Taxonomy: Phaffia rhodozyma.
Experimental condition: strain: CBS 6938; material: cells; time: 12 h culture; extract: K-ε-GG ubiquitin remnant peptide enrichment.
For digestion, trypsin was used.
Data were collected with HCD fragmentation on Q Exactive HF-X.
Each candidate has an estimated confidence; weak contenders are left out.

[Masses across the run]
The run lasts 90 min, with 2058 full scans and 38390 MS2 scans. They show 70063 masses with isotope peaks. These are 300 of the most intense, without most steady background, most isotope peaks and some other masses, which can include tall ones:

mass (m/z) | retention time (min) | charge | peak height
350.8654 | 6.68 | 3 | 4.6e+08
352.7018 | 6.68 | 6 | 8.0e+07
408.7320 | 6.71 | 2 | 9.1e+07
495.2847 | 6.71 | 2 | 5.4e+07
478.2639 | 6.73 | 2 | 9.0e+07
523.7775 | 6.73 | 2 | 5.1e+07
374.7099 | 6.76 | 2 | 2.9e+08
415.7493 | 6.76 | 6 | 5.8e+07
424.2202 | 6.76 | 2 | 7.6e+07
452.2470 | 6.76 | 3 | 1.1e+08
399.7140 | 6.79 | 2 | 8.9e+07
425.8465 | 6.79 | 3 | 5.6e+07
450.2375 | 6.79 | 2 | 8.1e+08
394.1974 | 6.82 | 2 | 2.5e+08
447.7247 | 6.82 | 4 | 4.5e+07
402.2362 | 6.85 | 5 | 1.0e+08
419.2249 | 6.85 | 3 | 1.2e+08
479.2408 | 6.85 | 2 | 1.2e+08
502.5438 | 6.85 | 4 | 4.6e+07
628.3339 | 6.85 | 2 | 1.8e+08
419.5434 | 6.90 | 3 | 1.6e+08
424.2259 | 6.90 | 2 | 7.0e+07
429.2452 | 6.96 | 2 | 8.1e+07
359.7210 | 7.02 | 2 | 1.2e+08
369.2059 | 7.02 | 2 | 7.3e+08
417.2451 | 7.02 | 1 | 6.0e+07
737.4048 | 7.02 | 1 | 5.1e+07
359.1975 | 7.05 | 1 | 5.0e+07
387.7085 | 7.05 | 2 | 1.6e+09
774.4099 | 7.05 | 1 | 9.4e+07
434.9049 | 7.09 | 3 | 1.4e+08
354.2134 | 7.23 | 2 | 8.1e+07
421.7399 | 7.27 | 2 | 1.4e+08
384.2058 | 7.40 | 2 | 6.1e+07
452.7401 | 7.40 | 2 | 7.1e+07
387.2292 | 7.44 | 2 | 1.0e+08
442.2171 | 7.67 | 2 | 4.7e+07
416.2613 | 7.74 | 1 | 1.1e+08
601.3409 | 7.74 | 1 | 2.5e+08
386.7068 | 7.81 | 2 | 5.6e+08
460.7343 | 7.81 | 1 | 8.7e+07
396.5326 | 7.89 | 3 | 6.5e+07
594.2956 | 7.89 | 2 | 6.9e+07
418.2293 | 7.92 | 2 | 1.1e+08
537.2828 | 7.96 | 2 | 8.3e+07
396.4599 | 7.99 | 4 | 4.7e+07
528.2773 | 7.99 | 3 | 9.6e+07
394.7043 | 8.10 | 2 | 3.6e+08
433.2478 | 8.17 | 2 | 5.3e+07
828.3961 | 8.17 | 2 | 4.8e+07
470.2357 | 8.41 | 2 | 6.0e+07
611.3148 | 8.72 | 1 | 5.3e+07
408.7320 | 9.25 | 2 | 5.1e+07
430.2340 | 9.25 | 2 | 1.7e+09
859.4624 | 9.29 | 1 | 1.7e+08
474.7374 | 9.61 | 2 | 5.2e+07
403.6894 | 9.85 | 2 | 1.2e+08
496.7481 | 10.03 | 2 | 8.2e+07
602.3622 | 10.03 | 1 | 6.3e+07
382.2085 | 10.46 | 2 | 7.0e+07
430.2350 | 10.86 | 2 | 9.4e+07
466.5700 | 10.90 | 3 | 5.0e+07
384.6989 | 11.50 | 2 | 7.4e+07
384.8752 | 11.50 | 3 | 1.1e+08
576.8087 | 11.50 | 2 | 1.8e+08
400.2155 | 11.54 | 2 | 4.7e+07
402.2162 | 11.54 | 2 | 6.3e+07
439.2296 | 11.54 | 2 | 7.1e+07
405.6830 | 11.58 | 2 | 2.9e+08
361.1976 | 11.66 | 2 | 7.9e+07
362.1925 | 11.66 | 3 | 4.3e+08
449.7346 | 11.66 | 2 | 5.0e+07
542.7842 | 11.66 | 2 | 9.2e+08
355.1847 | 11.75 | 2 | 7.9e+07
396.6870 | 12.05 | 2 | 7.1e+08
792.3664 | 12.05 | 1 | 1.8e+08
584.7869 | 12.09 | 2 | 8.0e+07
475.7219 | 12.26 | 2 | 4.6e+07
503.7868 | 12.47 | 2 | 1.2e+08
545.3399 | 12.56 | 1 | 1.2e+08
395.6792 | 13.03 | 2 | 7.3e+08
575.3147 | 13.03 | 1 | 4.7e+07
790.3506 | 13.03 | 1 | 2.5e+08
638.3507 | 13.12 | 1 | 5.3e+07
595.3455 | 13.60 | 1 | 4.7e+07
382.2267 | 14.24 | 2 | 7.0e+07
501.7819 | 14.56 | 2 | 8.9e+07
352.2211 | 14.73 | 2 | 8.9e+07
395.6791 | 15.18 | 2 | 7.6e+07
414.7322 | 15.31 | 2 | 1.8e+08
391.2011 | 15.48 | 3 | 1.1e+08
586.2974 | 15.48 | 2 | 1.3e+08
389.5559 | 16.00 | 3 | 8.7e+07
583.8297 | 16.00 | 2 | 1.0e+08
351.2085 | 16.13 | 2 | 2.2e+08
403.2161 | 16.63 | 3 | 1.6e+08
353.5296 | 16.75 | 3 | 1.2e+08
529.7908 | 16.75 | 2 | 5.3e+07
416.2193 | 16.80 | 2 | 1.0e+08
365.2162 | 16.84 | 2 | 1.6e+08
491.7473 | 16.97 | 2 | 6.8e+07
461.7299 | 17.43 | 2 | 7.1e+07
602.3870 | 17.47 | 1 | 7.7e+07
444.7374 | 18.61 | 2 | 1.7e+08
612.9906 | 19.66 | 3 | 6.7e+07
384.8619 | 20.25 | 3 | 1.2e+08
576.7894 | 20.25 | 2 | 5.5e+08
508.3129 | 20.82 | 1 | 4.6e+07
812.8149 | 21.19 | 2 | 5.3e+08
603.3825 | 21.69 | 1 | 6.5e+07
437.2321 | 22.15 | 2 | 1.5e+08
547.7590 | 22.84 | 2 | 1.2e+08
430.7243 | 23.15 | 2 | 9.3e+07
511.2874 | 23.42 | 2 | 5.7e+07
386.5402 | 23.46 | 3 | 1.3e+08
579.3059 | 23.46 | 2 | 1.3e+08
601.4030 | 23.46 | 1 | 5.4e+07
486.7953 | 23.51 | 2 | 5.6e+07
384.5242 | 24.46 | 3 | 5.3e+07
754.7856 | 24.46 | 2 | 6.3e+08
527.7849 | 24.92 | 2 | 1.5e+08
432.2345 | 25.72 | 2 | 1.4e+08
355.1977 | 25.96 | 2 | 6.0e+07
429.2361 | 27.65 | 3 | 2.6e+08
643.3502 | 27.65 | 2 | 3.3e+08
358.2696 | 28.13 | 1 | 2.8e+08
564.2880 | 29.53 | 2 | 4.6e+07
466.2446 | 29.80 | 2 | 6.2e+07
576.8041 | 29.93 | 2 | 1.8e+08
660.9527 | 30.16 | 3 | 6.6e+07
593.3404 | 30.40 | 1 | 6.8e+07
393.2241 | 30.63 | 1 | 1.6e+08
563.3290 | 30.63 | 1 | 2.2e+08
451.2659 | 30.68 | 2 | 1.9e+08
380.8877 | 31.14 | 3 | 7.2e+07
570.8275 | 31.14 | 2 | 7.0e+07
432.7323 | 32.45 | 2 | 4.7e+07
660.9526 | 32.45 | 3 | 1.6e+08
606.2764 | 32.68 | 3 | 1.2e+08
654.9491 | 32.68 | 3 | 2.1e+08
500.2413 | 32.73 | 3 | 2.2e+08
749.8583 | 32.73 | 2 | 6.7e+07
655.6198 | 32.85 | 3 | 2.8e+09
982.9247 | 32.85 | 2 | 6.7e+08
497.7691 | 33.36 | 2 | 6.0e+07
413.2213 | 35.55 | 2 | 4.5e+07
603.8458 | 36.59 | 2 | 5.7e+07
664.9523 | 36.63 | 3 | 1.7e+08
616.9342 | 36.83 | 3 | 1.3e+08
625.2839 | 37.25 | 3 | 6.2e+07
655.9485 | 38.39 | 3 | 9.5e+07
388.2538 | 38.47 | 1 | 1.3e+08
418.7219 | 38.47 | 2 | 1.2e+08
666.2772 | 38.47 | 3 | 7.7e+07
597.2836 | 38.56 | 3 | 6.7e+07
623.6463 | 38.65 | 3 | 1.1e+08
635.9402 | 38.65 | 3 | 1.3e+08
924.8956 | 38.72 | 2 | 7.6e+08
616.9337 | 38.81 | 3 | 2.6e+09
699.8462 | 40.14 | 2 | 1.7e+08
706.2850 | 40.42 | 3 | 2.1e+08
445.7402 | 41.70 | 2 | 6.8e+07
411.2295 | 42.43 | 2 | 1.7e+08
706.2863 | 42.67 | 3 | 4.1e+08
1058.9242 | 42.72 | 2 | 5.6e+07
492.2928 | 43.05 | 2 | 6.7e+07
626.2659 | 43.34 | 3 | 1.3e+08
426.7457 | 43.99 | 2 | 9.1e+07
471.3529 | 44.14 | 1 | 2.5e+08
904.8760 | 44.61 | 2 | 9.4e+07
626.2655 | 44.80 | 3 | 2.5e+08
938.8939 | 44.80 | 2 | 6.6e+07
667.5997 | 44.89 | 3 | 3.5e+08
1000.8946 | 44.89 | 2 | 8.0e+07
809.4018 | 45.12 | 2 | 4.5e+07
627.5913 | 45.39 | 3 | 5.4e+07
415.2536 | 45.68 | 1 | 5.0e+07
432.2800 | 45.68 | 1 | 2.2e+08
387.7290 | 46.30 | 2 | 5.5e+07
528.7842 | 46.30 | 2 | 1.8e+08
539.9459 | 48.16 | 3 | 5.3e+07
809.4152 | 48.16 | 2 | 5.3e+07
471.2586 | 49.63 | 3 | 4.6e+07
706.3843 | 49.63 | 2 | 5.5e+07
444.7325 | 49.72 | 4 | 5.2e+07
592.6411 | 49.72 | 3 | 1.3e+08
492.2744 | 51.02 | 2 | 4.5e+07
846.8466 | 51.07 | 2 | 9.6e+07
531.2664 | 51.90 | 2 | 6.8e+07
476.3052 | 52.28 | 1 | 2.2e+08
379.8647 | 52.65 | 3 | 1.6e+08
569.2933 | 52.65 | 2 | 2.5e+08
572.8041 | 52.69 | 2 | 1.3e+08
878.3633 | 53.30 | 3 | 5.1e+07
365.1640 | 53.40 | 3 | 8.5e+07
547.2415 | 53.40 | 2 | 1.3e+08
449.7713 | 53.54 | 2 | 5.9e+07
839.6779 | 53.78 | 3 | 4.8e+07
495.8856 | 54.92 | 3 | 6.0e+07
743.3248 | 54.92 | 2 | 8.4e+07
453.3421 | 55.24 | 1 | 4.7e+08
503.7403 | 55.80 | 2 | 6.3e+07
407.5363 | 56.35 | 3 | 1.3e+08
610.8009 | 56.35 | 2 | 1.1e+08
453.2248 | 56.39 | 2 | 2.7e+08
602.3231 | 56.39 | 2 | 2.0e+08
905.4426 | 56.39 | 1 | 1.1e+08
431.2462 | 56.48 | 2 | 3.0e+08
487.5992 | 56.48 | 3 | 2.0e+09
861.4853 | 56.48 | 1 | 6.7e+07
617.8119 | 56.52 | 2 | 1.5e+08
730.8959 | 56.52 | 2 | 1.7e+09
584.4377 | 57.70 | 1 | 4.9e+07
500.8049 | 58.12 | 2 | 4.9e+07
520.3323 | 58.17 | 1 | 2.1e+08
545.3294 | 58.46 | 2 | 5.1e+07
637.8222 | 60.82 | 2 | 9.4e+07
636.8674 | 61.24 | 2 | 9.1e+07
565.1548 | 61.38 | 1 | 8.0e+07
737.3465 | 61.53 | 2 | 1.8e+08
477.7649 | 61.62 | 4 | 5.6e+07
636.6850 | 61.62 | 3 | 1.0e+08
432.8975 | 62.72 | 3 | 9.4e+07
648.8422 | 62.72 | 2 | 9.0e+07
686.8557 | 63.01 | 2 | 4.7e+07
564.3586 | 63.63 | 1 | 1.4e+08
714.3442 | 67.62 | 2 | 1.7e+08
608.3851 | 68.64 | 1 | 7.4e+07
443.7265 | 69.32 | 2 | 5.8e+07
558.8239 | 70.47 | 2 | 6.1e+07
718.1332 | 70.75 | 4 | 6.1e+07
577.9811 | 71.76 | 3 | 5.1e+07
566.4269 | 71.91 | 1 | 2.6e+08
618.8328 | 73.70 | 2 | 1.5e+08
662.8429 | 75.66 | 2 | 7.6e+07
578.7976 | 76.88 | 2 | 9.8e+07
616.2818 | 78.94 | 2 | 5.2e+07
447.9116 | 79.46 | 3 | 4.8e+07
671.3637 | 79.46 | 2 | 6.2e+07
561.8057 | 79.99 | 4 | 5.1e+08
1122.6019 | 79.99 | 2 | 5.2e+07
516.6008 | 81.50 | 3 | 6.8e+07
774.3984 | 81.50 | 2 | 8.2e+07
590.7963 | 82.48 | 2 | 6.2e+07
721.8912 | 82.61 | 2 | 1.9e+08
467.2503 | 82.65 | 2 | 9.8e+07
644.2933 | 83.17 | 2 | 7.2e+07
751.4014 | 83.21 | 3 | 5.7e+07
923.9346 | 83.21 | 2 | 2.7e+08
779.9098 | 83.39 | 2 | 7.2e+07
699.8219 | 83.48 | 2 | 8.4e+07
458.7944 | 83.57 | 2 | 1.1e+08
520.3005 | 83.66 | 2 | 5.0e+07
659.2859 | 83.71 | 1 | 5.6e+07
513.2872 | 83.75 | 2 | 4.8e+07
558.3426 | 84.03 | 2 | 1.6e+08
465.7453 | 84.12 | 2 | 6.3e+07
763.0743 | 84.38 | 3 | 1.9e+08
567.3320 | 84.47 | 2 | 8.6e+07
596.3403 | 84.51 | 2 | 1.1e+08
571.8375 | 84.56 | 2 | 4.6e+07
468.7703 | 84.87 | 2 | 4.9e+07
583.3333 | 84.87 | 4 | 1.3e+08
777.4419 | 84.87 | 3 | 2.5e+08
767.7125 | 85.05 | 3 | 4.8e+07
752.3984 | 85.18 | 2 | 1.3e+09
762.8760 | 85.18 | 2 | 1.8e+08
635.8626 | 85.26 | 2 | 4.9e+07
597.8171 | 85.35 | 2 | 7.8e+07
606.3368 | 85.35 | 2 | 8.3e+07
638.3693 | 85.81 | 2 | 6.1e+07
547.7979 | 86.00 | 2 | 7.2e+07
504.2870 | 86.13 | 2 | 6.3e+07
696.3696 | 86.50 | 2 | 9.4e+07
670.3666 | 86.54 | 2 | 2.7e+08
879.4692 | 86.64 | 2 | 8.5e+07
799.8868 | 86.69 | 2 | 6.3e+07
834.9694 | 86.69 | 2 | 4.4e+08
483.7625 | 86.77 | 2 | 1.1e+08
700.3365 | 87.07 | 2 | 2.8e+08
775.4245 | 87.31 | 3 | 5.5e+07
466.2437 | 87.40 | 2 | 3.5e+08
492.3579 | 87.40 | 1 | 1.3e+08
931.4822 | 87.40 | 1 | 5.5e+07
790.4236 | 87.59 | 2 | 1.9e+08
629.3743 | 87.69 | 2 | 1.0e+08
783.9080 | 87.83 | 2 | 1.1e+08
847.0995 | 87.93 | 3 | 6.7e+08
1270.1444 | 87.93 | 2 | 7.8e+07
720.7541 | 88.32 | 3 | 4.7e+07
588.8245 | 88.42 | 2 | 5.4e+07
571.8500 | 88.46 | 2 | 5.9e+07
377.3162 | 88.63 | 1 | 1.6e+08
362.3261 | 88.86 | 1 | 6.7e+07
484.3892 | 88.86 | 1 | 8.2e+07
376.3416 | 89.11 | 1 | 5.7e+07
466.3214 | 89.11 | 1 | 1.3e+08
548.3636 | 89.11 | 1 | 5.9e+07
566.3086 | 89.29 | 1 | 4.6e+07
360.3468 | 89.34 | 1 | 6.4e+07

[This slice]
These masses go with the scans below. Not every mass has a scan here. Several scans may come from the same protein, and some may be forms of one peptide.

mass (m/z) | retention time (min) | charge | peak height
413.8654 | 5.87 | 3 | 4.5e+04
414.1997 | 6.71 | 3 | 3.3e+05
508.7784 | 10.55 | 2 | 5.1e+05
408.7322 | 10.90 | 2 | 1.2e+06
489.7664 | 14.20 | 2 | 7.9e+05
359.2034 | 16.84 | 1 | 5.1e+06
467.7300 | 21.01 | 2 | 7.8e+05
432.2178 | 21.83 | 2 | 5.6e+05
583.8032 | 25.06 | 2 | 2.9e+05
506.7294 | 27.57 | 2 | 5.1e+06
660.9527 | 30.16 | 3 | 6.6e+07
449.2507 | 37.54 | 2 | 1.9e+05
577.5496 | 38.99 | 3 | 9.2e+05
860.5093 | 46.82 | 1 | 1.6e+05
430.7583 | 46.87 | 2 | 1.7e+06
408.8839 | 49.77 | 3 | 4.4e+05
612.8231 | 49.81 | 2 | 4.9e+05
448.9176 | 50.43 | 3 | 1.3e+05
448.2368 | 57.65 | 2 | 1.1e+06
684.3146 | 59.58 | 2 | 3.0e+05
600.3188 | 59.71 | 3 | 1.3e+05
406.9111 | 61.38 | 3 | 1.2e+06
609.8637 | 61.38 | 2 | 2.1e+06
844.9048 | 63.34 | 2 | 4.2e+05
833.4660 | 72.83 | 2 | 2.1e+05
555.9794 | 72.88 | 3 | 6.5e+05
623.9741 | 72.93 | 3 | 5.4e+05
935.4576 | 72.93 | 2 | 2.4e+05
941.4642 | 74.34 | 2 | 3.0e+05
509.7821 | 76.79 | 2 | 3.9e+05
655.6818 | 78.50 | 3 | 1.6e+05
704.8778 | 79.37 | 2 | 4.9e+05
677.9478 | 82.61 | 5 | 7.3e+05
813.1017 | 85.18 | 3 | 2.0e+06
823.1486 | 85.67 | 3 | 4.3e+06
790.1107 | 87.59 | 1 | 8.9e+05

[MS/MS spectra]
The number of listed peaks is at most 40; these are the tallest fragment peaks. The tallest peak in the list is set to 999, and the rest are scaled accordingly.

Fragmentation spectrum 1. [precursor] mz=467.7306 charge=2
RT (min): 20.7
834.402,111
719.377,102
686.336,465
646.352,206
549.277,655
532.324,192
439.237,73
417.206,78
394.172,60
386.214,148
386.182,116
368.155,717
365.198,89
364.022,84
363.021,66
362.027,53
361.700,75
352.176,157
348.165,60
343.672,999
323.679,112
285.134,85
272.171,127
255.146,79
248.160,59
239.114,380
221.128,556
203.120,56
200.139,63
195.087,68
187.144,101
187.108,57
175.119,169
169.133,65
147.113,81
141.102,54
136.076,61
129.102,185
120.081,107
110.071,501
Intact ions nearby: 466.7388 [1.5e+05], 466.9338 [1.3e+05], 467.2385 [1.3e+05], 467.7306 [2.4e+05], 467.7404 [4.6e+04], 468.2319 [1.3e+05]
Ions assigned:
343.672 y(5)^2
549.277 y(4)
221.128 a(2)
110.071 immonium H
686.336 y(5)
175.119 y(1)
386.214 y(3)
272.171 y(2)
386.182 b(3)
120.081 immonium F
285.134 internal-FH
255.146 y(2)-NH3
417.206 y(6)^2
136.076 immonium Y
Sequence: TFHYNPR - firm
Source protein: Histone acetyltransferases PCAF/SAGA/ADA, subunit TADA3L/NGG1 (A0A0F7SGZ4, Phaffia rhodozyma)

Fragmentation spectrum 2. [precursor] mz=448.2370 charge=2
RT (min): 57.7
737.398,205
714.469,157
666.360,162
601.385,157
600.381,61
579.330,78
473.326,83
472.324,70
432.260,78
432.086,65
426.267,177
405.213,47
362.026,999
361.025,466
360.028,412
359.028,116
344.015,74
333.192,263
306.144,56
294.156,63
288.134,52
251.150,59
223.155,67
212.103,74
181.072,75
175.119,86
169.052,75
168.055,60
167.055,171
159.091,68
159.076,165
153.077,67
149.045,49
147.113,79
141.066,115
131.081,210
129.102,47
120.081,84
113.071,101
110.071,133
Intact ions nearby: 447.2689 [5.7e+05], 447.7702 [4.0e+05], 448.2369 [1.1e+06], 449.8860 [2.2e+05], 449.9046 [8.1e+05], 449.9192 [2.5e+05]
Ions assigned:
333.192 y(2)
131.081 a(2)
737.398 y(6)
159.076 b(2)
666.360 y(5)
141.066 b(2)-H2O
120.081 immonium F
147.113 y(1)
432.260 y(3)
579.330 y(4)
212.103 b(3)-H2O
159.091 immonium W
306.144 internal-ASF
288.134 internal-ASF-H2O
129.102 y(1)-H2O
405.213 internal-ASFV
Sequence: GTASFVWK - firm
Source protein: Uncharacterized conserved protein (A0A0F7SWR4, Phaffia rhodozyma)

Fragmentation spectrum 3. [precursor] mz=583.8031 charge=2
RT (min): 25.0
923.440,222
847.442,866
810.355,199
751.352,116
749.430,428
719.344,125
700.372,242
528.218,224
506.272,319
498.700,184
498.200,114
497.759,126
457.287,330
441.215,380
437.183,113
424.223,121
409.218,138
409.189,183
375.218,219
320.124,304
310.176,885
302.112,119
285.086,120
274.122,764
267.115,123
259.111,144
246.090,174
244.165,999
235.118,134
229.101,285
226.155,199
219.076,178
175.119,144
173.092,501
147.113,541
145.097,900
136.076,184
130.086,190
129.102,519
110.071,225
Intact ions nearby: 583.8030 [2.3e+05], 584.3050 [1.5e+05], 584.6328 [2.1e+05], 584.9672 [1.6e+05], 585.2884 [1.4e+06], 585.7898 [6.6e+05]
Ions assigned:
244.165 y(2)
145.097 a(2)
147.113 y(1)
129.102 y(1)-H2O
173.092 b(2)
749.430 y(7)
506.272 internal-PHSAI
110.071 immonium H
923.440 b(9)
375.218 y(7)^2
810.355 b(8)
226.155 y(2)-H2O
130.086 y(1)-NH3
409.218 internal-HSAI
497.759 y(9)^2
498.200 b(5)-NH3
Sequence: TAMNPHSAIPK - firm
Source protein: Mitochondrial Rho GTPase (A0A0F7STS0, Phaffia rhodozyma)

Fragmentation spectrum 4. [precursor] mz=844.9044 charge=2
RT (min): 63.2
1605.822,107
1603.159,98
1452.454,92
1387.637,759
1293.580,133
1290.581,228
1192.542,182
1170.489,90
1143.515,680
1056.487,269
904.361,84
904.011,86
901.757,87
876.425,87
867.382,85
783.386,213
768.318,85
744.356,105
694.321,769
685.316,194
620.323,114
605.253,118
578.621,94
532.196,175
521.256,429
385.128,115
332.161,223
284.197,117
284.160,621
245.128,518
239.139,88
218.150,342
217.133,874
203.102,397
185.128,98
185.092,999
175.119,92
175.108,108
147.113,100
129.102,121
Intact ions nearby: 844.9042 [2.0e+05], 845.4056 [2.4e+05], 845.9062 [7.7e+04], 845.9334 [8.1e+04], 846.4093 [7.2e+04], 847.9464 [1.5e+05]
Ions assigned:
185.092 b(2)-H2O
217.133 internal-PF-CO
694.321 y(13)^2
1387.637 y(13)
1143.515 y(11)
284.160 b(3)-H2O
245.128 internal-PF
521.256 y(5)
203.102 b(2)
218.150 y(2)
1056.487 y(10)
1290.581 y(12)
332.161 internal-PFS
783.386 y(7)
685.316 y(13)-H2O^2
129.102 y(1)-H2O
605.253 internal-PFSGSE
620.323 y(6)
175.108 a(2)
147.113 y(1)
Sequence: TTVPFSGSEYVSTDAK - firm
Source protein: Uncharacterized protein (A0A0F7SHQ9, Phaffia rhodozyma)

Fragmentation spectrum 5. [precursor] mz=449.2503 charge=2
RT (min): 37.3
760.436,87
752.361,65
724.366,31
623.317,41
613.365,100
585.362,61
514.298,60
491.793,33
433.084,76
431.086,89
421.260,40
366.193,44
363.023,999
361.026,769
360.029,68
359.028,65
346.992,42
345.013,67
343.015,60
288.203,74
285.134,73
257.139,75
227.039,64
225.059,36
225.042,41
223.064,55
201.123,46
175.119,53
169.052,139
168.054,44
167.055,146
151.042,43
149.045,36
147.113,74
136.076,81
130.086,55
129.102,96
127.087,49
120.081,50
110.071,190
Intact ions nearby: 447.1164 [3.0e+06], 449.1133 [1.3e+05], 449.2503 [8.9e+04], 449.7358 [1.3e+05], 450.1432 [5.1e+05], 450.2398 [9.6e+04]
Ions assigned:
110.071 immonium H
613.365 y(5)
760.436 y(6)
257.139 a(2)
288.203 y(2)
285.134 b(2)
514.298 y(4)
175.119 y(1)
120.081 immonium F
366.193 b(3)-H2O
Sequence: HFVPELR - firm
Source protein: Deoxyribodipyrimidine photolyase/cryptochrome (A0A0F7SMM6, Phaffia rhodozyma)

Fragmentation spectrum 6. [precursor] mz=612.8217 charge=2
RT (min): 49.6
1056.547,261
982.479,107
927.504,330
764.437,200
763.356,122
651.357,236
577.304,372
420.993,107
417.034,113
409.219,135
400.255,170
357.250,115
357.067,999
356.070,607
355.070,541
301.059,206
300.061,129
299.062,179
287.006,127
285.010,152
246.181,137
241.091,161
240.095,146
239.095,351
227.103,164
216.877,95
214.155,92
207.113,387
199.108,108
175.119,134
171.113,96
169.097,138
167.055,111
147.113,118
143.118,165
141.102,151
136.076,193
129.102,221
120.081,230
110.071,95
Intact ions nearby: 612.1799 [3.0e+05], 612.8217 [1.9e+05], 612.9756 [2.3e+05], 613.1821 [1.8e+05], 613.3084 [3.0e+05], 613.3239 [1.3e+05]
Ions assigned:
577.304 y(8)^2
927.504 y(6)
1056.547 y(7)
651.357 y(4)
120.081 immonium F
764.437 y(5)
136.076 immonium Y
141.102 a(2)
169.097 b(2)
409.219 y(3)
175.119 y(1)
Sequence: APEYLK(+114.04)SFR - firm
Source protein: PRA1 family protein (A0A0F7SFF6, Phaffia rhodozyma)

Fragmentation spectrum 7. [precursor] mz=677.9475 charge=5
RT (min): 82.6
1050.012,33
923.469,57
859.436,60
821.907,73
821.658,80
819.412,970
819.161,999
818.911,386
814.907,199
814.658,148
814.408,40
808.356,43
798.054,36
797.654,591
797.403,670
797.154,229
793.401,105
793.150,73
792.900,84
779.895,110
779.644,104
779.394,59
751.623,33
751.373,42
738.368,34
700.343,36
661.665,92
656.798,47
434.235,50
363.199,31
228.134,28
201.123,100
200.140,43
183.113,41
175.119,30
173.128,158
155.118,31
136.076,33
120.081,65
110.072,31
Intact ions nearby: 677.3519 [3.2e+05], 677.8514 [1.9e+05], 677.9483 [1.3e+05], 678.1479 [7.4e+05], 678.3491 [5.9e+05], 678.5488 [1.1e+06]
Ions assigned:
173.128 a(2)
201.123 b(2)
661.665 y(16)^3
120.081 immonium F
859.436 y(14)^2
923.469 y(15)^2
434.235 y(4)
808.356 y(7)
183.113 b(2)-H2O
798.054 y(19)^3
738.368 y(13)^2
110.072 immonium H
363.199 y(3)
175.119 y(1)
Sequence: LSALRPLNEFFDHQK(+114.04)LSRPVDMNEATSR - good
Source protein: PRA1 family protein (A0A0F7SFF6, Phaffia rhodozyma)

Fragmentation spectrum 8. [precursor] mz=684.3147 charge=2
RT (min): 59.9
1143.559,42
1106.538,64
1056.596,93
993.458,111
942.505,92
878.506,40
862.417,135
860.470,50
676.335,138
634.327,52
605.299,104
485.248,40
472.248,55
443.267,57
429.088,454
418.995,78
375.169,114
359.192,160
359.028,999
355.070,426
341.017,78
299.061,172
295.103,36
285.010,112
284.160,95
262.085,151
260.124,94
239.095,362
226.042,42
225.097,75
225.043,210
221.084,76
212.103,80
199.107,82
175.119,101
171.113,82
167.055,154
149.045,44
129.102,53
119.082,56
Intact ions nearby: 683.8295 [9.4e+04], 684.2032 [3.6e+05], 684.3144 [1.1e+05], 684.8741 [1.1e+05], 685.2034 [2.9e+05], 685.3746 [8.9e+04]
Ions assigned:
262.085 b(2)
676.335 y(7)
862.417 y(8)
375.169 b(3)
993.458 y(9)
605.299 y(6)
175.119 y(1)
1106.538 y(10)
Sequence: TC(+57.02)LMWAGANSTR - firm
Source protein: Uncharacterized conserved protein, contains GRAM domain (A0A0F7SRT4, Phaffia rhodozyma)

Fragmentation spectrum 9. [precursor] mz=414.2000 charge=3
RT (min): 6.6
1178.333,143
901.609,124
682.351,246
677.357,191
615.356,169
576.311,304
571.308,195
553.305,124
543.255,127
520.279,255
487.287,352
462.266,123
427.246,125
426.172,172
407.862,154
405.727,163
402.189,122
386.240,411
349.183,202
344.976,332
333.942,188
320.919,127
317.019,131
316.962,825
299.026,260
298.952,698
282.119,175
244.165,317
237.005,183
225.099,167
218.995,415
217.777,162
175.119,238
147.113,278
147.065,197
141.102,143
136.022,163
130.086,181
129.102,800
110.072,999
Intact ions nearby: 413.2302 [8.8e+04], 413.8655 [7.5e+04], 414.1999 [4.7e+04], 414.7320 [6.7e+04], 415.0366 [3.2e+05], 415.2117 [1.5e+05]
Ions assigned:
110.072 immonium H
576.311 y(5)
175.119 y(1)
349.183 y(3)
677.357 y(6)
282.119 b(5)^2
426.172 b(4)
225.099 b(2)
407.862 precursor-H2O^3
543.255 y(10)-NH3^2
462.266 y(4)
Sequence: HSSNHTNISSR isolated at M+1 - firm
Source protein: E3 ubiquitin ligase interacting with arginine methyltransferase (A0A0F7SJA5, Phaffia rhodozyma)

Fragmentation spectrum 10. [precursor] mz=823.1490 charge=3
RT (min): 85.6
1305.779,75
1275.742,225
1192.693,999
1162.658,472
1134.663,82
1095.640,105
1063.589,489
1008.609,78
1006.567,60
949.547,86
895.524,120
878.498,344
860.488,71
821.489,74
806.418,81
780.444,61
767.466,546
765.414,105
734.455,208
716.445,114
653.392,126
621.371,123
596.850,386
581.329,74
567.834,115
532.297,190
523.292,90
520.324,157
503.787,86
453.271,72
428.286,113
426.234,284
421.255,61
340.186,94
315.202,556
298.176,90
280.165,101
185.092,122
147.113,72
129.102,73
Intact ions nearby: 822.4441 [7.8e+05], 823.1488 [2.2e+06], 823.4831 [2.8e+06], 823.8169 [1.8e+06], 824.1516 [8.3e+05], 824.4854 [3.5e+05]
Ions assigned:
1192.693 y(11)
315.202 y(3)
767.466 y(7)
1063.589 b(11)
1162.658 b(12)
596.850 y(11)^2
878.498 y(8)-NH3
426.234 internal-PSIQ
1275.742 b(13)
734.455 b(7)
532.297 b(11)^2
520.324 b(5)
653.392 y(12)^2
621.371 b(6)
185.092 internal-PS
895.524 y(8)
716.445 b(7)-H2O
428.286 y(4)
1095.640 y(10)
340.186 internal-PEL
298.176 y(3)-NH3
523.292 b(11)-H2O^2
949.547 b(9)
503.787 b(10)^2
1134.663 a(12)
1008.609 y(9)
1305.779 y(12)
821.489 b(8)
129.102 y(1)-H2O
147.113 y(1)
453.271 internal-PELL
421.255 b(4)
1006.567 b(10)
Sequence: LLGHVTISQGGVLPSIQPELLPAK - firm
Source protein: Histone H2A (A0A0F7SGU4, Phaffia rhodozyma)

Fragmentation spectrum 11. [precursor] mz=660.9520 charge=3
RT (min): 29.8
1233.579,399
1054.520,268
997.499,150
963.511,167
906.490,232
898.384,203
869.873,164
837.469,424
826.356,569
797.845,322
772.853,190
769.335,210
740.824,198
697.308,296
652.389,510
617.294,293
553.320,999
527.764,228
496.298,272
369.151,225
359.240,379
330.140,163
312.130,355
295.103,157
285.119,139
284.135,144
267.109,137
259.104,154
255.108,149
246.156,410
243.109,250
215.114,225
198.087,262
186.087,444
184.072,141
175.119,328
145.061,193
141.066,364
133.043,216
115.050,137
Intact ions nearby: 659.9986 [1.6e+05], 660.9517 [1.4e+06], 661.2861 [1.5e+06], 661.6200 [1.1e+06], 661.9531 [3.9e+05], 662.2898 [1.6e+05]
Ions assigned: no assignments
Sequence: none found

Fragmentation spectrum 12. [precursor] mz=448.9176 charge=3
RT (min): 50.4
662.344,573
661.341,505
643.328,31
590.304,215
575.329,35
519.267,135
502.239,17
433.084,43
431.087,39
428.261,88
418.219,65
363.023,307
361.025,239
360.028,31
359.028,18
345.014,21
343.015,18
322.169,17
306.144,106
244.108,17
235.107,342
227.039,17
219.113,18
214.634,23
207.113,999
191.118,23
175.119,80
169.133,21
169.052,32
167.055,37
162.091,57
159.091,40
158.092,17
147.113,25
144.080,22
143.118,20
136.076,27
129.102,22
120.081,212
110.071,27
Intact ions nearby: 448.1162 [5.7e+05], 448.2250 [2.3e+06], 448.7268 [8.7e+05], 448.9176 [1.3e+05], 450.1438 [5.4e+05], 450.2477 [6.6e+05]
Ions assigned:
120.081 immonium F
428.261 y(4)
175.119 y(1)
575.329 y(5)
214.634 y(4)^2
158.092 y(1)-NH3
Sequence: SAK(+114.04)AGLQFPVGR - good
Source protein: Histone H2A (A0A0F7SGU4, Phaffia rhodozyma)
Probable co-eluting peptide: SFAATGWR (2+, m/z 448.22): b(2) 235.107, b(3) 306.144, y(3) 418.219, y(4) 519.267, y(5) 590.304, y(6) 661.341

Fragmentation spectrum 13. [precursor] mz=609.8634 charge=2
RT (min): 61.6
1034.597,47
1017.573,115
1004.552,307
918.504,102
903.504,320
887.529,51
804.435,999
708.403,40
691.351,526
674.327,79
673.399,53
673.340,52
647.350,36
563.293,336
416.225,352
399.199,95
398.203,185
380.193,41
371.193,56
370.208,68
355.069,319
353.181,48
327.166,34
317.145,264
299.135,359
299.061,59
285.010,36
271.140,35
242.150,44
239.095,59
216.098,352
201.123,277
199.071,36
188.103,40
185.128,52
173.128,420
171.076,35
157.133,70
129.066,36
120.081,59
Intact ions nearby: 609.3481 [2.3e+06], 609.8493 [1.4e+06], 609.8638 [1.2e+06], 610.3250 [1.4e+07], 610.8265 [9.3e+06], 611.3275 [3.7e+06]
Ions assigned:
1017.573 y(9)-NH3
157.133 a(2)
120.081 immonium F
673.399 y(6)
185.128 b(2)
887.529 y(8)
1034.597 y(9)
Sequence: ALFTIKAVGGK(+114.04) - good
Source protein: Deoxyhypusine hydroxylase (LIA1, A0A0F7SJR0, Phaffia rhodozyma)
Probable co-eluting peptide: TNTVIQFPGSR (2+, m/z 610.32): b(2) 216.098, b(3) 317.145, y(4) 416.225, y(5) 563.293, y(6) 691.351, y(7) 804.435, y(8) 903.504, y(9) 1004.552

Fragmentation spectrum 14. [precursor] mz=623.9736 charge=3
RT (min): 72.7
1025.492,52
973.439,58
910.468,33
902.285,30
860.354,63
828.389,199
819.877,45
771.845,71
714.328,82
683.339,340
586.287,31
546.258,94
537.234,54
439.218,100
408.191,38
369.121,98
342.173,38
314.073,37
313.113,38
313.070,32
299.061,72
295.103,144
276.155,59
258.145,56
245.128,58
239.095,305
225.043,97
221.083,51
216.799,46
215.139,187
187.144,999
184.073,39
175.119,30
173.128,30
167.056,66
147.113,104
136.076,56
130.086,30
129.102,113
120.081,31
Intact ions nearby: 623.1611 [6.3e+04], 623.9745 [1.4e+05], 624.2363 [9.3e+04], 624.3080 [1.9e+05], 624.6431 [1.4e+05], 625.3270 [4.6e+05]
Ions assigned:
187.144 a(2)
683.339 y(5)
828.389 y(13)^2
215.139 b(2)
129.102 y(1)-H2O
147.113 y(1)
439.218 y(3)
714.328 y(11)^2
771.845 y(12)^2
276.155 y(2)
245.128 internal-PF
136.076 immonium Y
258.145 y(2)-H2O
537.234 internal-PFYE
1025.492 y(8)
819.877 y(13)-NH3^2
342.173 y(5)^2
408.191 internal-PFY
910.468 y(7)
120.081 immonium F
586.287 y(4)
130.086 y(1)-NH3
Sequence: TILDC(+57.02)NKDNIPFYEK - firm
Source protein: Glucosamine-phosphate N-acetyltransferase (A0A0F7SLP8, Phaffia rhodozyma)

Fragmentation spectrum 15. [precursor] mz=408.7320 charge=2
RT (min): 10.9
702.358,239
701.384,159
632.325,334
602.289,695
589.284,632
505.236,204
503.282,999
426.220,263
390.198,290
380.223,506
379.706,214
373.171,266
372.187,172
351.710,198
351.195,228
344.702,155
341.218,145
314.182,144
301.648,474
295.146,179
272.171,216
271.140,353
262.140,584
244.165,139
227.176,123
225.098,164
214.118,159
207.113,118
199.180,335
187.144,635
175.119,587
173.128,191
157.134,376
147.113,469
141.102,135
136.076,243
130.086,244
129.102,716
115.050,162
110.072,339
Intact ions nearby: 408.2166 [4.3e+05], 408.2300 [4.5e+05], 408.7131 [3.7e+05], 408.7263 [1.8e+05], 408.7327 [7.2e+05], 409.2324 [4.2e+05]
Ions assigned:
503.282 y(4)
129.102 y(1)-H2O
262.140 y(2)
147.113 y(1)
390.198 y(3)
373.171 y(3)-NH3
130.086 y(1)-NH3
372.187 y(3)-H2O
344.702 y(6)^2
314.182 b(3)
Sequence: QGKLQDK - firm
Source protein: SMAD/FHA domain (A0A0F7SRP3, Phaffia rhodozyma)

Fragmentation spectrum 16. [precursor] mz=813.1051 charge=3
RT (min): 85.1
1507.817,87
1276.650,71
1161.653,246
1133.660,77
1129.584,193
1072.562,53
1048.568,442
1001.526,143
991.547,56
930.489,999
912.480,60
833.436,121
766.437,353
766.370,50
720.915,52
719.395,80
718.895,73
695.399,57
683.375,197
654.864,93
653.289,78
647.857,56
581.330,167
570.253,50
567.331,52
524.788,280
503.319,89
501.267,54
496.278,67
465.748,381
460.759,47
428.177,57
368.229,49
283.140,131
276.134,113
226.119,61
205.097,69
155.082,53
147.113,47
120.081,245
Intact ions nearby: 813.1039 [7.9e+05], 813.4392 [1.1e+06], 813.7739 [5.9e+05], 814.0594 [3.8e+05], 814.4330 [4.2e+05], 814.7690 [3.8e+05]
Ions assigned:
930.489 y(10)
1048.568 b(11)
465.748 y(10)^2
766.437 b(7)
524.788 b(11)^2
1161.653 b(12)
120.081 immonium F
683.375 b(14)^2
1129.584 y(13)
581.330 b(12)^2
1001.526 y(11)
283.140 internal-PGAG
833.436 y(9)
276.134 internal-FGA
654.864 b(13)^2
503.319 y(5)
1507.817 b(16)
719.395 y(7)
1133.660 a(12)
718.895 b(15)^2
1276.650 y(14)
205.097 internal-FG
496.278 b(10)^2
226.119 internal-APG
912.480 y(10)-H2O
695.399 b(6)
428.177 internal-PGGTD
991.547 b(10)
501.267 y(11)^2
155.082 internal-PG
1072.562 y(12)
460.759 b(9)^2
147.113 y(1)
Sequence: RPWLAAAPGAGLFGAAPGGTDAATIK - firm
Source protein: Protein involved in inorganic phosphate transport (A0A0F7SVA5, Phaffia rhodozyma)

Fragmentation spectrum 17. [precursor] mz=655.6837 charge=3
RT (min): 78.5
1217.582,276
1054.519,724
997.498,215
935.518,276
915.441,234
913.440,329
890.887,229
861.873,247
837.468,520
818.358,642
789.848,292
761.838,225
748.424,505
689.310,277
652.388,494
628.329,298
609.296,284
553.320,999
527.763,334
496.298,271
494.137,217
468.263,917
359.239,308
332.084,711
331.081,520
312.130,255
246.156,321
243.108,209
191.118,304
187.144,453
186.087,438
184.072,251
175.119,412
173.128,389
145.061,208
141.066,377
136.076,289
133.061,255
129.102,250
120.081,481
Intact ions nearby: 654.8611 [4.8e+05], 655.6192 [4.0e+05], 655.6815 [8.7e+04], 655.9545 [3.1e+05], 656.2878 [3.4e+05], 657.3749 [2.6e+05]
Ions assigned:
468.263 y(9)^2
913.440 b(8)-H2O
628.329 y(6)
136.076 immonium Y
935.518 y(9)
129.102 y(1)-H2O
Sequence: TYEHVSLTVPPLPEGTPK - tentative
Source protein: Inner membrane protein translocase involved in respiratory chain assembly (A0A0F7SG48, Phaffia rhodozyma), if the peptide is right
Probable co-eluting peptide: GGAGSGGGSC(+57.02)YGC(+57.02)GQVGHLAR (3+, m/z 655.62): y(1) 175.119, b(3) 186.087, b(4) 243.108, y(2) 246.156, y(3) 359.239, y(4) 496.298, y(5) 553.320, y(6) 652.388, y(8) 837.468, y(9) 997.498, y(10) 1054.519, y(11) 1217.582

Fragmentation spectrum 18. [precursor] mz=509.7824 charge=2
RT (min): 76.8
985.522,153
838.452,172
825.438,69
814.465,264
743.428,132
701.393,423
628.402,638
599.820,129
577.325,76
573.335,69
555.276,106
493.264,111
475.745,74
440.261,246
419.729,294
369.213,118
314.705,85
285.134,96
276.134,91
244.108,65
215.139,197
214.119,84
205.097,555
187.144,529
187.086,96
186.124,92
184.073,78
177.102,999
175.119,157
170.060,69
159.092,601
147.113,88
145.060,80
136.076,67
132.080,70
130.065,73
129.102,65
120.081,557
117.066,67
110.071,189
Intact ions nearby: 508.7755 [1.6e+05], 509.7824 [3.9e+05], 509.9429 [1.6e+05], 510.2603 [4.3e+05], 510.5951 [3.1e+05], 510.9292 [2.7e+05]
Ions assigned:
177.102 a(2)
628.402 y(6)
120.081 immonium F
205.097 b(2)
814.465 y(8)
743.428 y(7)
369.213 internal-PSAL
187.086 b(2)-H2O
276.134 b(3)
147.113 y(1)
314.705 y(6)^2
129.102 y(1)-H2O
Sequence: GFADPSALLK - good
Source protein: Deoxyhypusine hydroxylase (LIA1, A0A0F7SJR0, Phaffia rhodozyma)
Probable co-eluting peptide: SGWNVFHGAGEVIR (3+, m/z 510.26): b(2) 145.060, y(1) 175.119, y(5) 573.335, y(7) 701.393, y(8) 838.452, y(9) 985.522

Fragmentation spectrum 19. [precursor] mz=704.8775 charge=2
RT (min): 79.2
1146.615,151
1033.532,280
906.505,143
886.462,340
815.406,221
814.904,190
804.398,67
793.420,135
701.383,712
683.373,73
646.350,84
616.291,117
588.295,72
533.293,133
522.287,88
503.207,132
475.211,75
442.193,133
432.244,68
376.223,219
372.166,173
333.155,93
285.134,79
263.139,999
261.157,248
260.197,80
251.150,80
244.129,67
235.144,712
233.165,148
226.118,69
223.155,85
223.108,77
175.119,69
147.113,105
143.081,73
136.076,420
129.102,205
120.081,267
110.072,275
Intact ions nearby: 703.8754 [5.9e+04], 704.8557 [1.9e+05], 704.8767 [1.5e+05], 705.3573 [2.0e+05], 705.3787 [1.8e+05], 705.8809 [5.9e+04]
Ions assigned:
263.139 b(2)
235.144 a(2)
701.383 y(7)
136.076 immonium Y
886.462 y(9)
1033.532 y(10)
120.081 immonium F
261.157 internal-LF
376.223 b(3)
129.102 y(1)-H2O
1146.615 y(11)
233.165 internal-LF-CO
533.293 y(5)
442.193 internal-PATGD
147.113 y(1)
333.155 internal-FGQ
260.197 y(2)
683.373 y(7)-H2O
226.118 internal-QP
432.244 y(4)
Sequence: VYLFGQPATGDLK - firm
Source protein: Protein involved in inorganic phosphate transport (A0A0F7SVA5, Phaffia rhodozyma)

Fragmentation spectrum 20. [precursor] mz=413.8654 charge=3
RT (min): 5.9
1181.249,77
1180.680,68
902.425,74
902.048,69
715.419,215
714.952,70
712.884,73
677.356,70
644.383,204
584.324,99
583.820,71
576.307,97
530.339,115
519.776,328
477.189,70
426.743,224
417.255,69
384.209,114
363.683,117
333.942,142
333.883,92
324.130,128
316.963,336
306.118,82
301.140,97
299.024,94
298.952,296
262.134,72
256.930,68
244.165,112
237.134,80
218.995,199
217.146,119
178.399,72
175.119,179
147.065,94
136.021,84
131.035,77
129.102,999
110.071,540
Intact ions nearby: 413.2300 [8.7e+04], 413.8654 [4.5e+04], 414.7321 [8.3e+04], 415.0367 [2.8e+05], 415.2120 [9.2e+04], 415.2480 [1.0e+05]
Ions assigned:
110.071 immonium H
175.119 y(1)
324.130 b(6)-NH3^2
576.307 y(5)
677.356 y(6)
Sequence: HSSNHTNISSR - fair
Source protein: E3 ubiquitin ligase interacting with arginine methyltransferase (A0A0F7SJA5, Phaffia rhodozyma), if the peptide is right

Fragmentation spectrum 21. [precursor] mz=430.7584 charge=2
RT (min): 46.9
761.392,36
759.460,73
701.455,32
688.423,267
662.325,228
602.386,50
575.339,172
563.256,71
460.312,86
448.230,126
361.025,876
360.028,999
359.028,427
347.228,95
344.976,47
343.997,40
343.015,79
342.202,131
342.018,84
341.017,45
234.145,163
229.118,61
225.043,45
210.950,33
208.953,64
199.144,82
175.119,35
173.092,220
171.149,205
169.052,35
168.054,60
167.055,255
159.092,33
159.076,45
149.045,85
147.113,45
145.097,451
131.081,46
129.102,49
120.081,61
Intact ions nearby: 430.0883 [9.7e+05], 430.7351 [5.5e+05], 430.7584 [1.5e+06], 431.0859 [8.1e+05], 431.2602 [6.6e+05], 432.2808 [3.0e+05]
Ions assigned:
145.097 a(2)
688.423 y(6)
173.092 b(2)
575.339 y(5)
234.145 y(2)
342.202 internal-IDI
347.228 y(3)
460.312 y(4)
759.460 y(7)
129.102 y(1)-H2O
147.113 y(1)
Sequence: TAIDIISK - firm
Source protein: Deoxyhypusine hydroxylase (LIA1, A0A0F7SJR0, Phaffia rhodozyma)
Probable co-eluting peptide: VVVDWSR (2+, m/z 430.74): y(1) 175.119, b(2) 199.144, y(3) 448.230, y(4) 563.256, y(5) 662.325, y(6) 761.392

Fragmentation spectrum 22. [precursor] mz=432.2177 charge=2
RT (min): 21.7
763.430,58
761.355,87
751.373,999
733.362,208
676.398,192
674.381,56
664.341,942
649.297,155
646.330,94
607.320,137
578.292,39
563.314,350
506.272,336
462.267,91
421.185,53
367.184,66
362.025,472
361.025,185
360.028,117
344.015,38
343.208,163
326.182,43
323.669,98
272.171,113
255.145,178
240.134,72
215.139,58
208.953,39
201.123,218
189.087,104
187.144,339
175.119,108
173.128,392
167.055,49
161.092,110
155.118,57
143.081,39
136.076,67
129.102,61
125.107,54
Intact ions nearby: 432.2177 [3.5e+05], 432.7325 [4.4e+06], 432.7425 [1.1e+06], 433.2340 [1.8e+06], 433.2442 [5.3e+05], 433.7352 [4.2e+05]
Ions assigned:
187.144 a(2)
649.297 y(5)
129.102 y(1)-H2O
215.139 b(2)
421.185 y(3)
Sequence: TILDC(+57.02)NK - speculative
Source protein: Glucosamine-phosphate N-acetyltransferase (A0A0F7SLP8, Phaffia rhodozyma), if the peptide is right

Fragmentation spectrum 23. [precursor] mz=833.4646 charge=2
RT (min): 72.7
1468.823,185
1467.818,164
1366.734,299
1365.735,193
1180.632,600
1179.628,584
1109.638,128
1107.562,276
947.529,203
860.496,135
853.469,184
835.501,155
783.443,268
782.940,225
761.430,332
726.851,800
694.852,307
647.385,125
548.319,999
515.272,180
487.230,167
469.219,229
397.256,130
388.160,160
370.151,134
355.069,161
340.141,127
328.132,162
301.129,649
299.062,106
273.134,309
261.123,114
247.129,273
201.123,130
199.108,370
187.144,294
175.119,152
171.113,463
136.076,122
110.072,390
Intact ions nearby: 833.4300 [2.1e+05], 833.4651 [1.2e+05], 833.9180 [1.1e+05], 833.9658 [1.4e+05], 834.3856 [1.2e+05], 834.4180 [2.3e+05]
Ions assigned:
171.113 a(2)
110.072 immonium H
199.108 b(2)
783.443 y(14)^2 13C
782.940 y(14)^2
1468.823 y(13) 13C
1467.818 y(13)
835.501 y(7)
397.256 y(3)
136.076 immonium Y
Sequence: TPPYVTATPEVIHLK - good
Source protein: Protein phosphatase 2C/pyruvate dehydrogenase (Lipoamide) phosphatase (A0A0F7SMB2, Phaffia rhodozyma)

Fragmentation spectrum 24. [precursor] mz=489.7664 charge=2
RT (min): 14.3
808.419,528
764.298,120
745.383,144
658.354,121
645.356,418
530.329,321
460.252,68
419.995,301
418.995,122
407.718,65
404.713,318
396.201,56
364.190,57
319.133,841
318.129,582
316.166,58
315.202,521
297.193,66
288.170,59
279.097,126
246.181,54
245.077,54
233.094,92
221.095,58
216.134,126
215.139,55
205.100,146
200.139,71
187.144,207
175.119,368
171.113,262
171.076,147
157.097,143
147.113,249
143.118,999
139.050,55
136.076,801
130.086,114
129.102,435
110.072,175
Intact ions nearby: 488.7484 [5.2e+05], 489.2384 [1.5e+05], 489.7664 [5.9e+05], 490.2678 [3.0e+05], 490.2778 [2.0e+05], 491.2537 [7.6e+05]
Ions assigned:
143.118 a(2)
136.076 immonium Y
808.419 y(7)
315.202 y(3)
129.102 y(1)-H2O
645.356 y(6)
530.329 y(5)
404.713 y(7)^2
171.113 b(2)
147.113 y(1)
216.134 internal-SK
279.097 internal-YD
130.086 y(1)-NH3
200.139 y(2)-H2O
297.193 y(3)-H2O
316.166 b(3)-H2O
396.201 y(7)-NH3^2
Sequence: GLYDSKPAK - firm
Source protein: Protein involved in inorganic phosphate transport (A0A0F7SVA5, Phaffia rhodozyma)

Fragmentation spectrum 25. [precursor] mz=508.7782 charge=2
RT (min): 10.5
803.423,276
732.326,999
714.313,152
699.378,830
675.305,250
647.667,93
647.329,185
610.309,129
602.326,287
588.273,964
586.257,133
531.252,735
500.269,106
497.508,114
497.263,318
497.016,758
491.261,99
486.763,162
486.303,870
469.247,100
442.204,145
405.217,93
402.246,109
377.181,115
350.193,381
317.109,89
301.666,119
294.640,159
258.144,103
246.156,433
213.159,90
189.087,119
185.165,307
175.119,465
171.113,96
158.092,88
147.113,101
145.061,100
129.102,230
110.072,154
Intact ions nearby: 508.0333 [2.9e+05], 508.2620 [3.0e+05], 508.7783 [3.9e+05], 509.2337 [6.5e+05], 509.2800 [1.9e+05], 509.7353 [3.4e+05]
Ions assigned:
486.303 y(4)
531.252 b(5)
175.119 y(1)
500.269 precursor-NH3^2
158.092 y(1)-NH3
Sequence: TGTRDPTIR - tentative
Source protein: Protein phosphatase 2A-associated protein (A0A0F7SIJ9, Phaffia rhodozyma), if the peptide is right

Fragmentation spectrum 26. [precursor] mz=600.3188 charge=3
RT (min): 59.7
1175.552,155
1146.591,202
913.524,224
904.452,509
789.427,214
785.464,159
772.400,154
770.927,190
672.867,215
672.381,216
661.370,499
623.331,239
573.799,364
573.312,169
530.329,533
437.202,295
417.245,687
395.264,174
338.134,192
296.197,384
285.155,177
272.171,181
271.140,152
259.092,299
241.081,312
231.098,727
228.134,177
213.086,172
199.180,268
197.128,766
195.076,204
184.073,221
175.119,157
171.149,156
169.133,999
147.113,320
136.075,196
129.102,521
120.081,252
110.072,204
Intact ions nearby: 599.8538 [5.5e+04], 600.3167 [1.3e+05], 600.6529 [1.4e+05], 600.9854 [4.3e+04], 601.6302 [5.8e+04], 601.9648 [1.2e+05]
Ions assigned:
169.133 internal-PV-CO
197.128 internal-PV
231.098 a(2)
417.245 y(4)
530.329 y(5)
129.102 y(1)-H2O
904.452 y(8)
661.370 y(6)
296.197 internal-PVV
573.799 y(9)^2
147.113 y(1)
241.081 b(2)-H2O
259.092 b(2)
437.202 b(4)-H2O
623.331 y(10)^2
672.867 y(11)^2
789.427 y(7)
1146.591 y(9)
338.134 b(3)-H2O
770.927 y(13)^2
285.155 internal-IGN
395.264 internal-PVVV
772.400 y(7)-NH3
271.140 internal-GNV
Sequence: EEPVVVK(+114.04)DQMIGNVK - firm
Source protein: SMAD/FHA domain (A0A0F7SRP3, Phaffia rhodozyma)

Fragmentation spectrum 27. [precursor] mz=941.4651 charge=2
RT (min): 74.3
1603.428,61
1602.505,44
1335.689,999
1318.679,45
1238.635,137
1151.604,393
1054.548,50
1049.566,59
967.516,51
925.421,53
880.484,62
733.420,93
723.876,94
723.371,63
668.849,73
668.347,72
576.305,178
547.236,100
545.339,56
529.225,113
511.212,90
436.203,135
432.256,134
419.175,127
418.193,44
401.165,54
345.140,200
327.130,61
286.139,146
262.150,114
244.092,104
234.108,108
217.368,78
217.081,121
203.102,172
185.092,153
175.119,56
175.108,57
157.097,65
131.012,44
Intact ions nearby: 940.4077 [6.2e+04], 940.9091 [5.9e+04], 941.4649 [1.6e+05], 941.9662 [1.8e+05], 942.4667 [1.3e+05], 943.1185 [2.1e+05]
Ions assigned:
1335.689 y(13)
1151.604 y(11)
345.140 internal-TDQ
576.305 y(11)^2
203.102 b(2)
185.092 b(2)-H2O
286.139 b(3)-H2O
1238.635 y(12)
432.256 y(4)
419.175 b(4)
217.081 internal-TD
262.150 y(2)
529.225 b(5)-H2O
244.092 internal-DQ
547.236 b(5)
723.876 y(14)-H2O^2 13C
733.420 y(7)
668.849 y(13)^2 13C
668.347 y(13)^2
723.371 y(14)-H2O^2
880.484 y(8)
327.130 internal-TDQ-H2O
175.108 a(2)
175.119 y(1)
545.339 y(5)
401.165 b(4)-H2O
967.516 y(9)
1054.548 y(10)
Sequence: TTTDQPSPSSFSTLGLSR - firm
Source protein: Protein phosphatase 2C/pyruvate dehydrogenase (Lipoamide) phosphatase (A0A0F7SMB2, Phaffia rhodozyma)

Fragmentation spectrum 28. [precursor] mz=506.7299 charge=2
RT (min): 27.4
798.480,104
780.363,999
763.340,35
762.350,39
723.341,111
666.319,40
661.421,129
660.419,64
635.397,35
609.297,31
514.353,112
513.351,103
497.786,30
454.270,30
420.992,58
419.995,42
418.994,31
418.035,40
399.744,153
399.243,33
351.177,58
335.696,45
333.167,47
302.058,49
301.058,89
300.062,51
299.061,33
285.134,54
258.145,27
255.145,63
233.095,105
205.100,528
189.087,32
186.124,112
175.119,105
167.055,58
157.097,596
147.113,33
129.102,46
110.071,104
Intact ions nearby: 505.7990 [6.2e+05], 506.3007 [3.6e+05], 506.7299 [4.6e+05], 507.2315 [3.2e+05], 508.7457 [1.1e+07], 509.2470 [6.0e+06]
Ions assigned:
780.363 y(8)
205.100 a(2)
723.341 y(7)
175.119 y(1)
233.095 b(2)
666.319 y(6)
762.350 y(8)-H2O
763.340 y(8)-NH3
609.297 y(5)
Sequence: TMGGGTGFER - firm
Source protein: Deoxyhypusine hydroxylase (LIA1, A0A0F7SJR0, Phaffia rhodozyma)

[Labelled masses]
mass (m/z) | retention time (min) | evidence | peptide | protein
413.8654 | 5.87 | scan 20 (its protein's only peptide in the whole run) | HSSNHTNISSR (uncertain) | E3 ubiquitin ligase interacting with arginine methyltransferase (A0A0F7SJA5), if the peptide is right (rests on one peptide)
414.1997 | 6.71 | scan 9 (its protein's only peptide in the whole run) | HSSNHTNISSR isolated at M+1 | E3 ubiquitin ligase interacting with arginine methyltransferase (A0A0F7SJA5) (rests on one peptide)
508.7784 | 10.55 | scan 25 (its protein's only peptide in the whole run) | TGTRDPTIR (only a guess) | Protein phosphatase 2A-associated protein (A0A0F7SIJ9), if the peptide is right (rests on one peptide)
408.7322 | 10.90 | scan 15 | QGKLQDK | SMAD/FHA domain (A0A0F7SRP3)
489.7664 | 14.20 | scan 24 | GLYDSKPAK | Protein involved in inorganic phosphate transport (A0A0F7SVA5)
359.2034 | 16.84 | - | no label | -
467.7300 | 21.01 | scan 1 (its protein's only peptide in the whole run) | TFHYNPR | Histone acetyltransferases PCAF/SAGA/ADA, subunit TADA3L/NGG1 (A0A0F7SGZ4) (rests on one peptide)
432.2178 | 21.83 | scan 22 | TILDC(+57.02)NK (only a guess) | Glucosamine-phosphate N-acetyltransferase (A0A0F7SLP8), if the peptide is right
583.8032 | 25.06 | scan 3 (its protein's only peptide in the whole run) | TAMNPHSAIPK | Mitochondrial Rho GTPase (A0A0F7STS0) (rests on one peptide)
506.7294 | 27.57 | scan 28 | TMGGGTGFER | LIA1
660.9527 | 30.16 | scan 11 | no label | -
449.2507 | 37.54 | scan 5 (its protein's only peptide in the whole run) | HFVPELR | Deoxyribodipyrimidine photolyase/cryptochrome (A0A0F7SMM6) (rests on one peptide)
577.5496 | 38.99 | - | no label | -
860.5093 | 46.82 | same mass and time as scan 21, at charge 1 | TAIDIISK | LIA1
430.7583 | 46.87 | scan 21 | TAIDIISK | LIA1
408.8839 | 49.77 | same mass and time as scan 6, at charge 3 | APEYLK(+114.04)SFR | PRA1 family protein (A0A0F7SFF6)
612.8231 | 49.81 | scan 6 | APEYLK(+114.04)SFR | PRA1 family protein (A0A0F7SFF6)
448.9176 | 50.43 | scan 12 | SAK(+114.04)AGLQFPVGR | Histone H2A (A0A0F7SGU4)
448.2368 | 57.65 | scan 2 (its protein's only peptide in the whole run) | GTASFVWK | Uncharacterized conserved protein (A0A0F7SWR4) (rests on one peptide)
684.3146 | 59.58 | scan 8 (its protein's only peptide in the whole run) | TC(+57.02)LMWAGANSTR | Uncharacterized conserved protein, contains GRAM domain (A0A0F7SRT4) (rests on one peptide)
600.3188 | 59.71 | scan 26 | EEPVVVK(+114.04)DQMIGNVK | SMAD/FHA domain (A0A0F7SRP3)
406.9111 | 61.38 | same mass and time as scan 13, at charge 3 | ALFTIKAVGGK(+114.04) | LIA1
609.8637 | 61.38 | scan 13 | ALFTIKAVGGK(+114.04) | LIA1
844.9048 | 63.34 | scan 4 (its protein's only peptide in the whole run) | TTVPFSGSEYVSTDAK | Uncharacterized protein (A0A0F7SHQ9) (rests on one peptide)
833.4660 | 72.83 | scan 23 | TPPYVTATPEVIHLK | Protein phosphatase 2C/pyruvate dehydrogenase (Lipoamide) phosphatase (A0A0F7SMB2)
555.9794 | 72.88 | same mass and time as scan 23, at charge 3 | TPPYVTATPEVIHLK | Protein phosphatase 2C/pyruvate dehydrogenase (Lipoamide) phosphatase (A0A0F7SMB2)
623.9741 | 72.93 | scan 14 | TILDC(+57.02)NKDNIPFYEK | Glucosamine-phosphate N-acetyltransferase (A0A0F7SLP8)
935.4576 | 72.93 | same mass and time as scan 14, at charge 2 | TILDC(+57.02)NKDNIPFYEK | Glucosamine-phosphate N-acetyltransferase (A0A0F7SLP8)
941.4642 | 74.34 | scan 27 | TTTDQPSPSSFSTLGLSR | Protein phosphatase 2C/pyruvate dehydrogenase (Lipoamide) phosphatase (A0A0F7SMB2)
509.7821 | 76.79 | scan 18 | GFADPSALLK | LIA1
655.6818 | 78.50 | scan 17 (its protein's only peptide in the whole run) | TYEHVSLTVPPLPEGTPK (uncertain) | Inner membrane protein translocase involved in respiratory chain assembly (A0A0F7SG48), if the peptide is right (rests on one peptide)
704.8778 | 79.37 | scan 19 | VYLFGQPATGDLK | Protein involved in inorganic phosphate transport (A0A0F7SVA5)
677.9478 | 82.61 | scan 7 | LSALRPLNEFFDHQK(+114.04)LSRPVDMNEATSR | PRA1 family protein (A0A0F7SFF6)
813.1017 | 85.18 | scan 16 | RPWLAAAPGAGLFGAAPGGTDAATIK | Protein involved in inorganic phosphate transport (A0A0F7SVA5)
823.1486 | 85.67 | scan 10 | LLGHVTISQGGVLPSIQPELLPAK | Histone H2A (A0A0F7SGU4)
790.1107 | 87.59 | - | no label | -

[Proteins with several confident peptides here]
- Scans 6 and 7: 2 peptides of PRA1 family protein (A0A0F7SFF6, Phaffia rhodozyma). These scans cover residues 7-15 and 19-46 of its 164 residues.
- Scans 10 and 12: 2 peptides of Histone H2A (A0A0F7SGU4, Phaffia rhodozyma). These scans cover residues 67-78 and 145-168 of its 181 residues.
- Scans 13, 18, 21 and 28: 4 peptides of Deoxyhypusine hydroxylase (LIA1, A0A0F7SJR0, Phaffia rhodozyma). These scans cover residues 30-58 and 340-349 of its 356 residues.
- Scans 15 and 26: 2 peptides of SMAD/FHA domain (A0A0F7SRP3, Phaffia rhodozyma). These scans cover residues 473-487 and 1039-1045 of its 1395 residues.
- Scans 16, 19 and 24: 3 peptides of Protein involved in inorganic phosphate transport (A0A0F7SVA5, Phaffia rhodozyma). These scans cover residues 134-181 of its 191 residues.
- Scans 23 and 27: 2 peptides of Protein phosphatase 2C/pyruvate dehydrogenase (Lipoamide) phosphatase (A0A0F7SMB2, Phaffia rhodozyma). These scans cover residues 261-278 and 490-504 of its 1994 residues.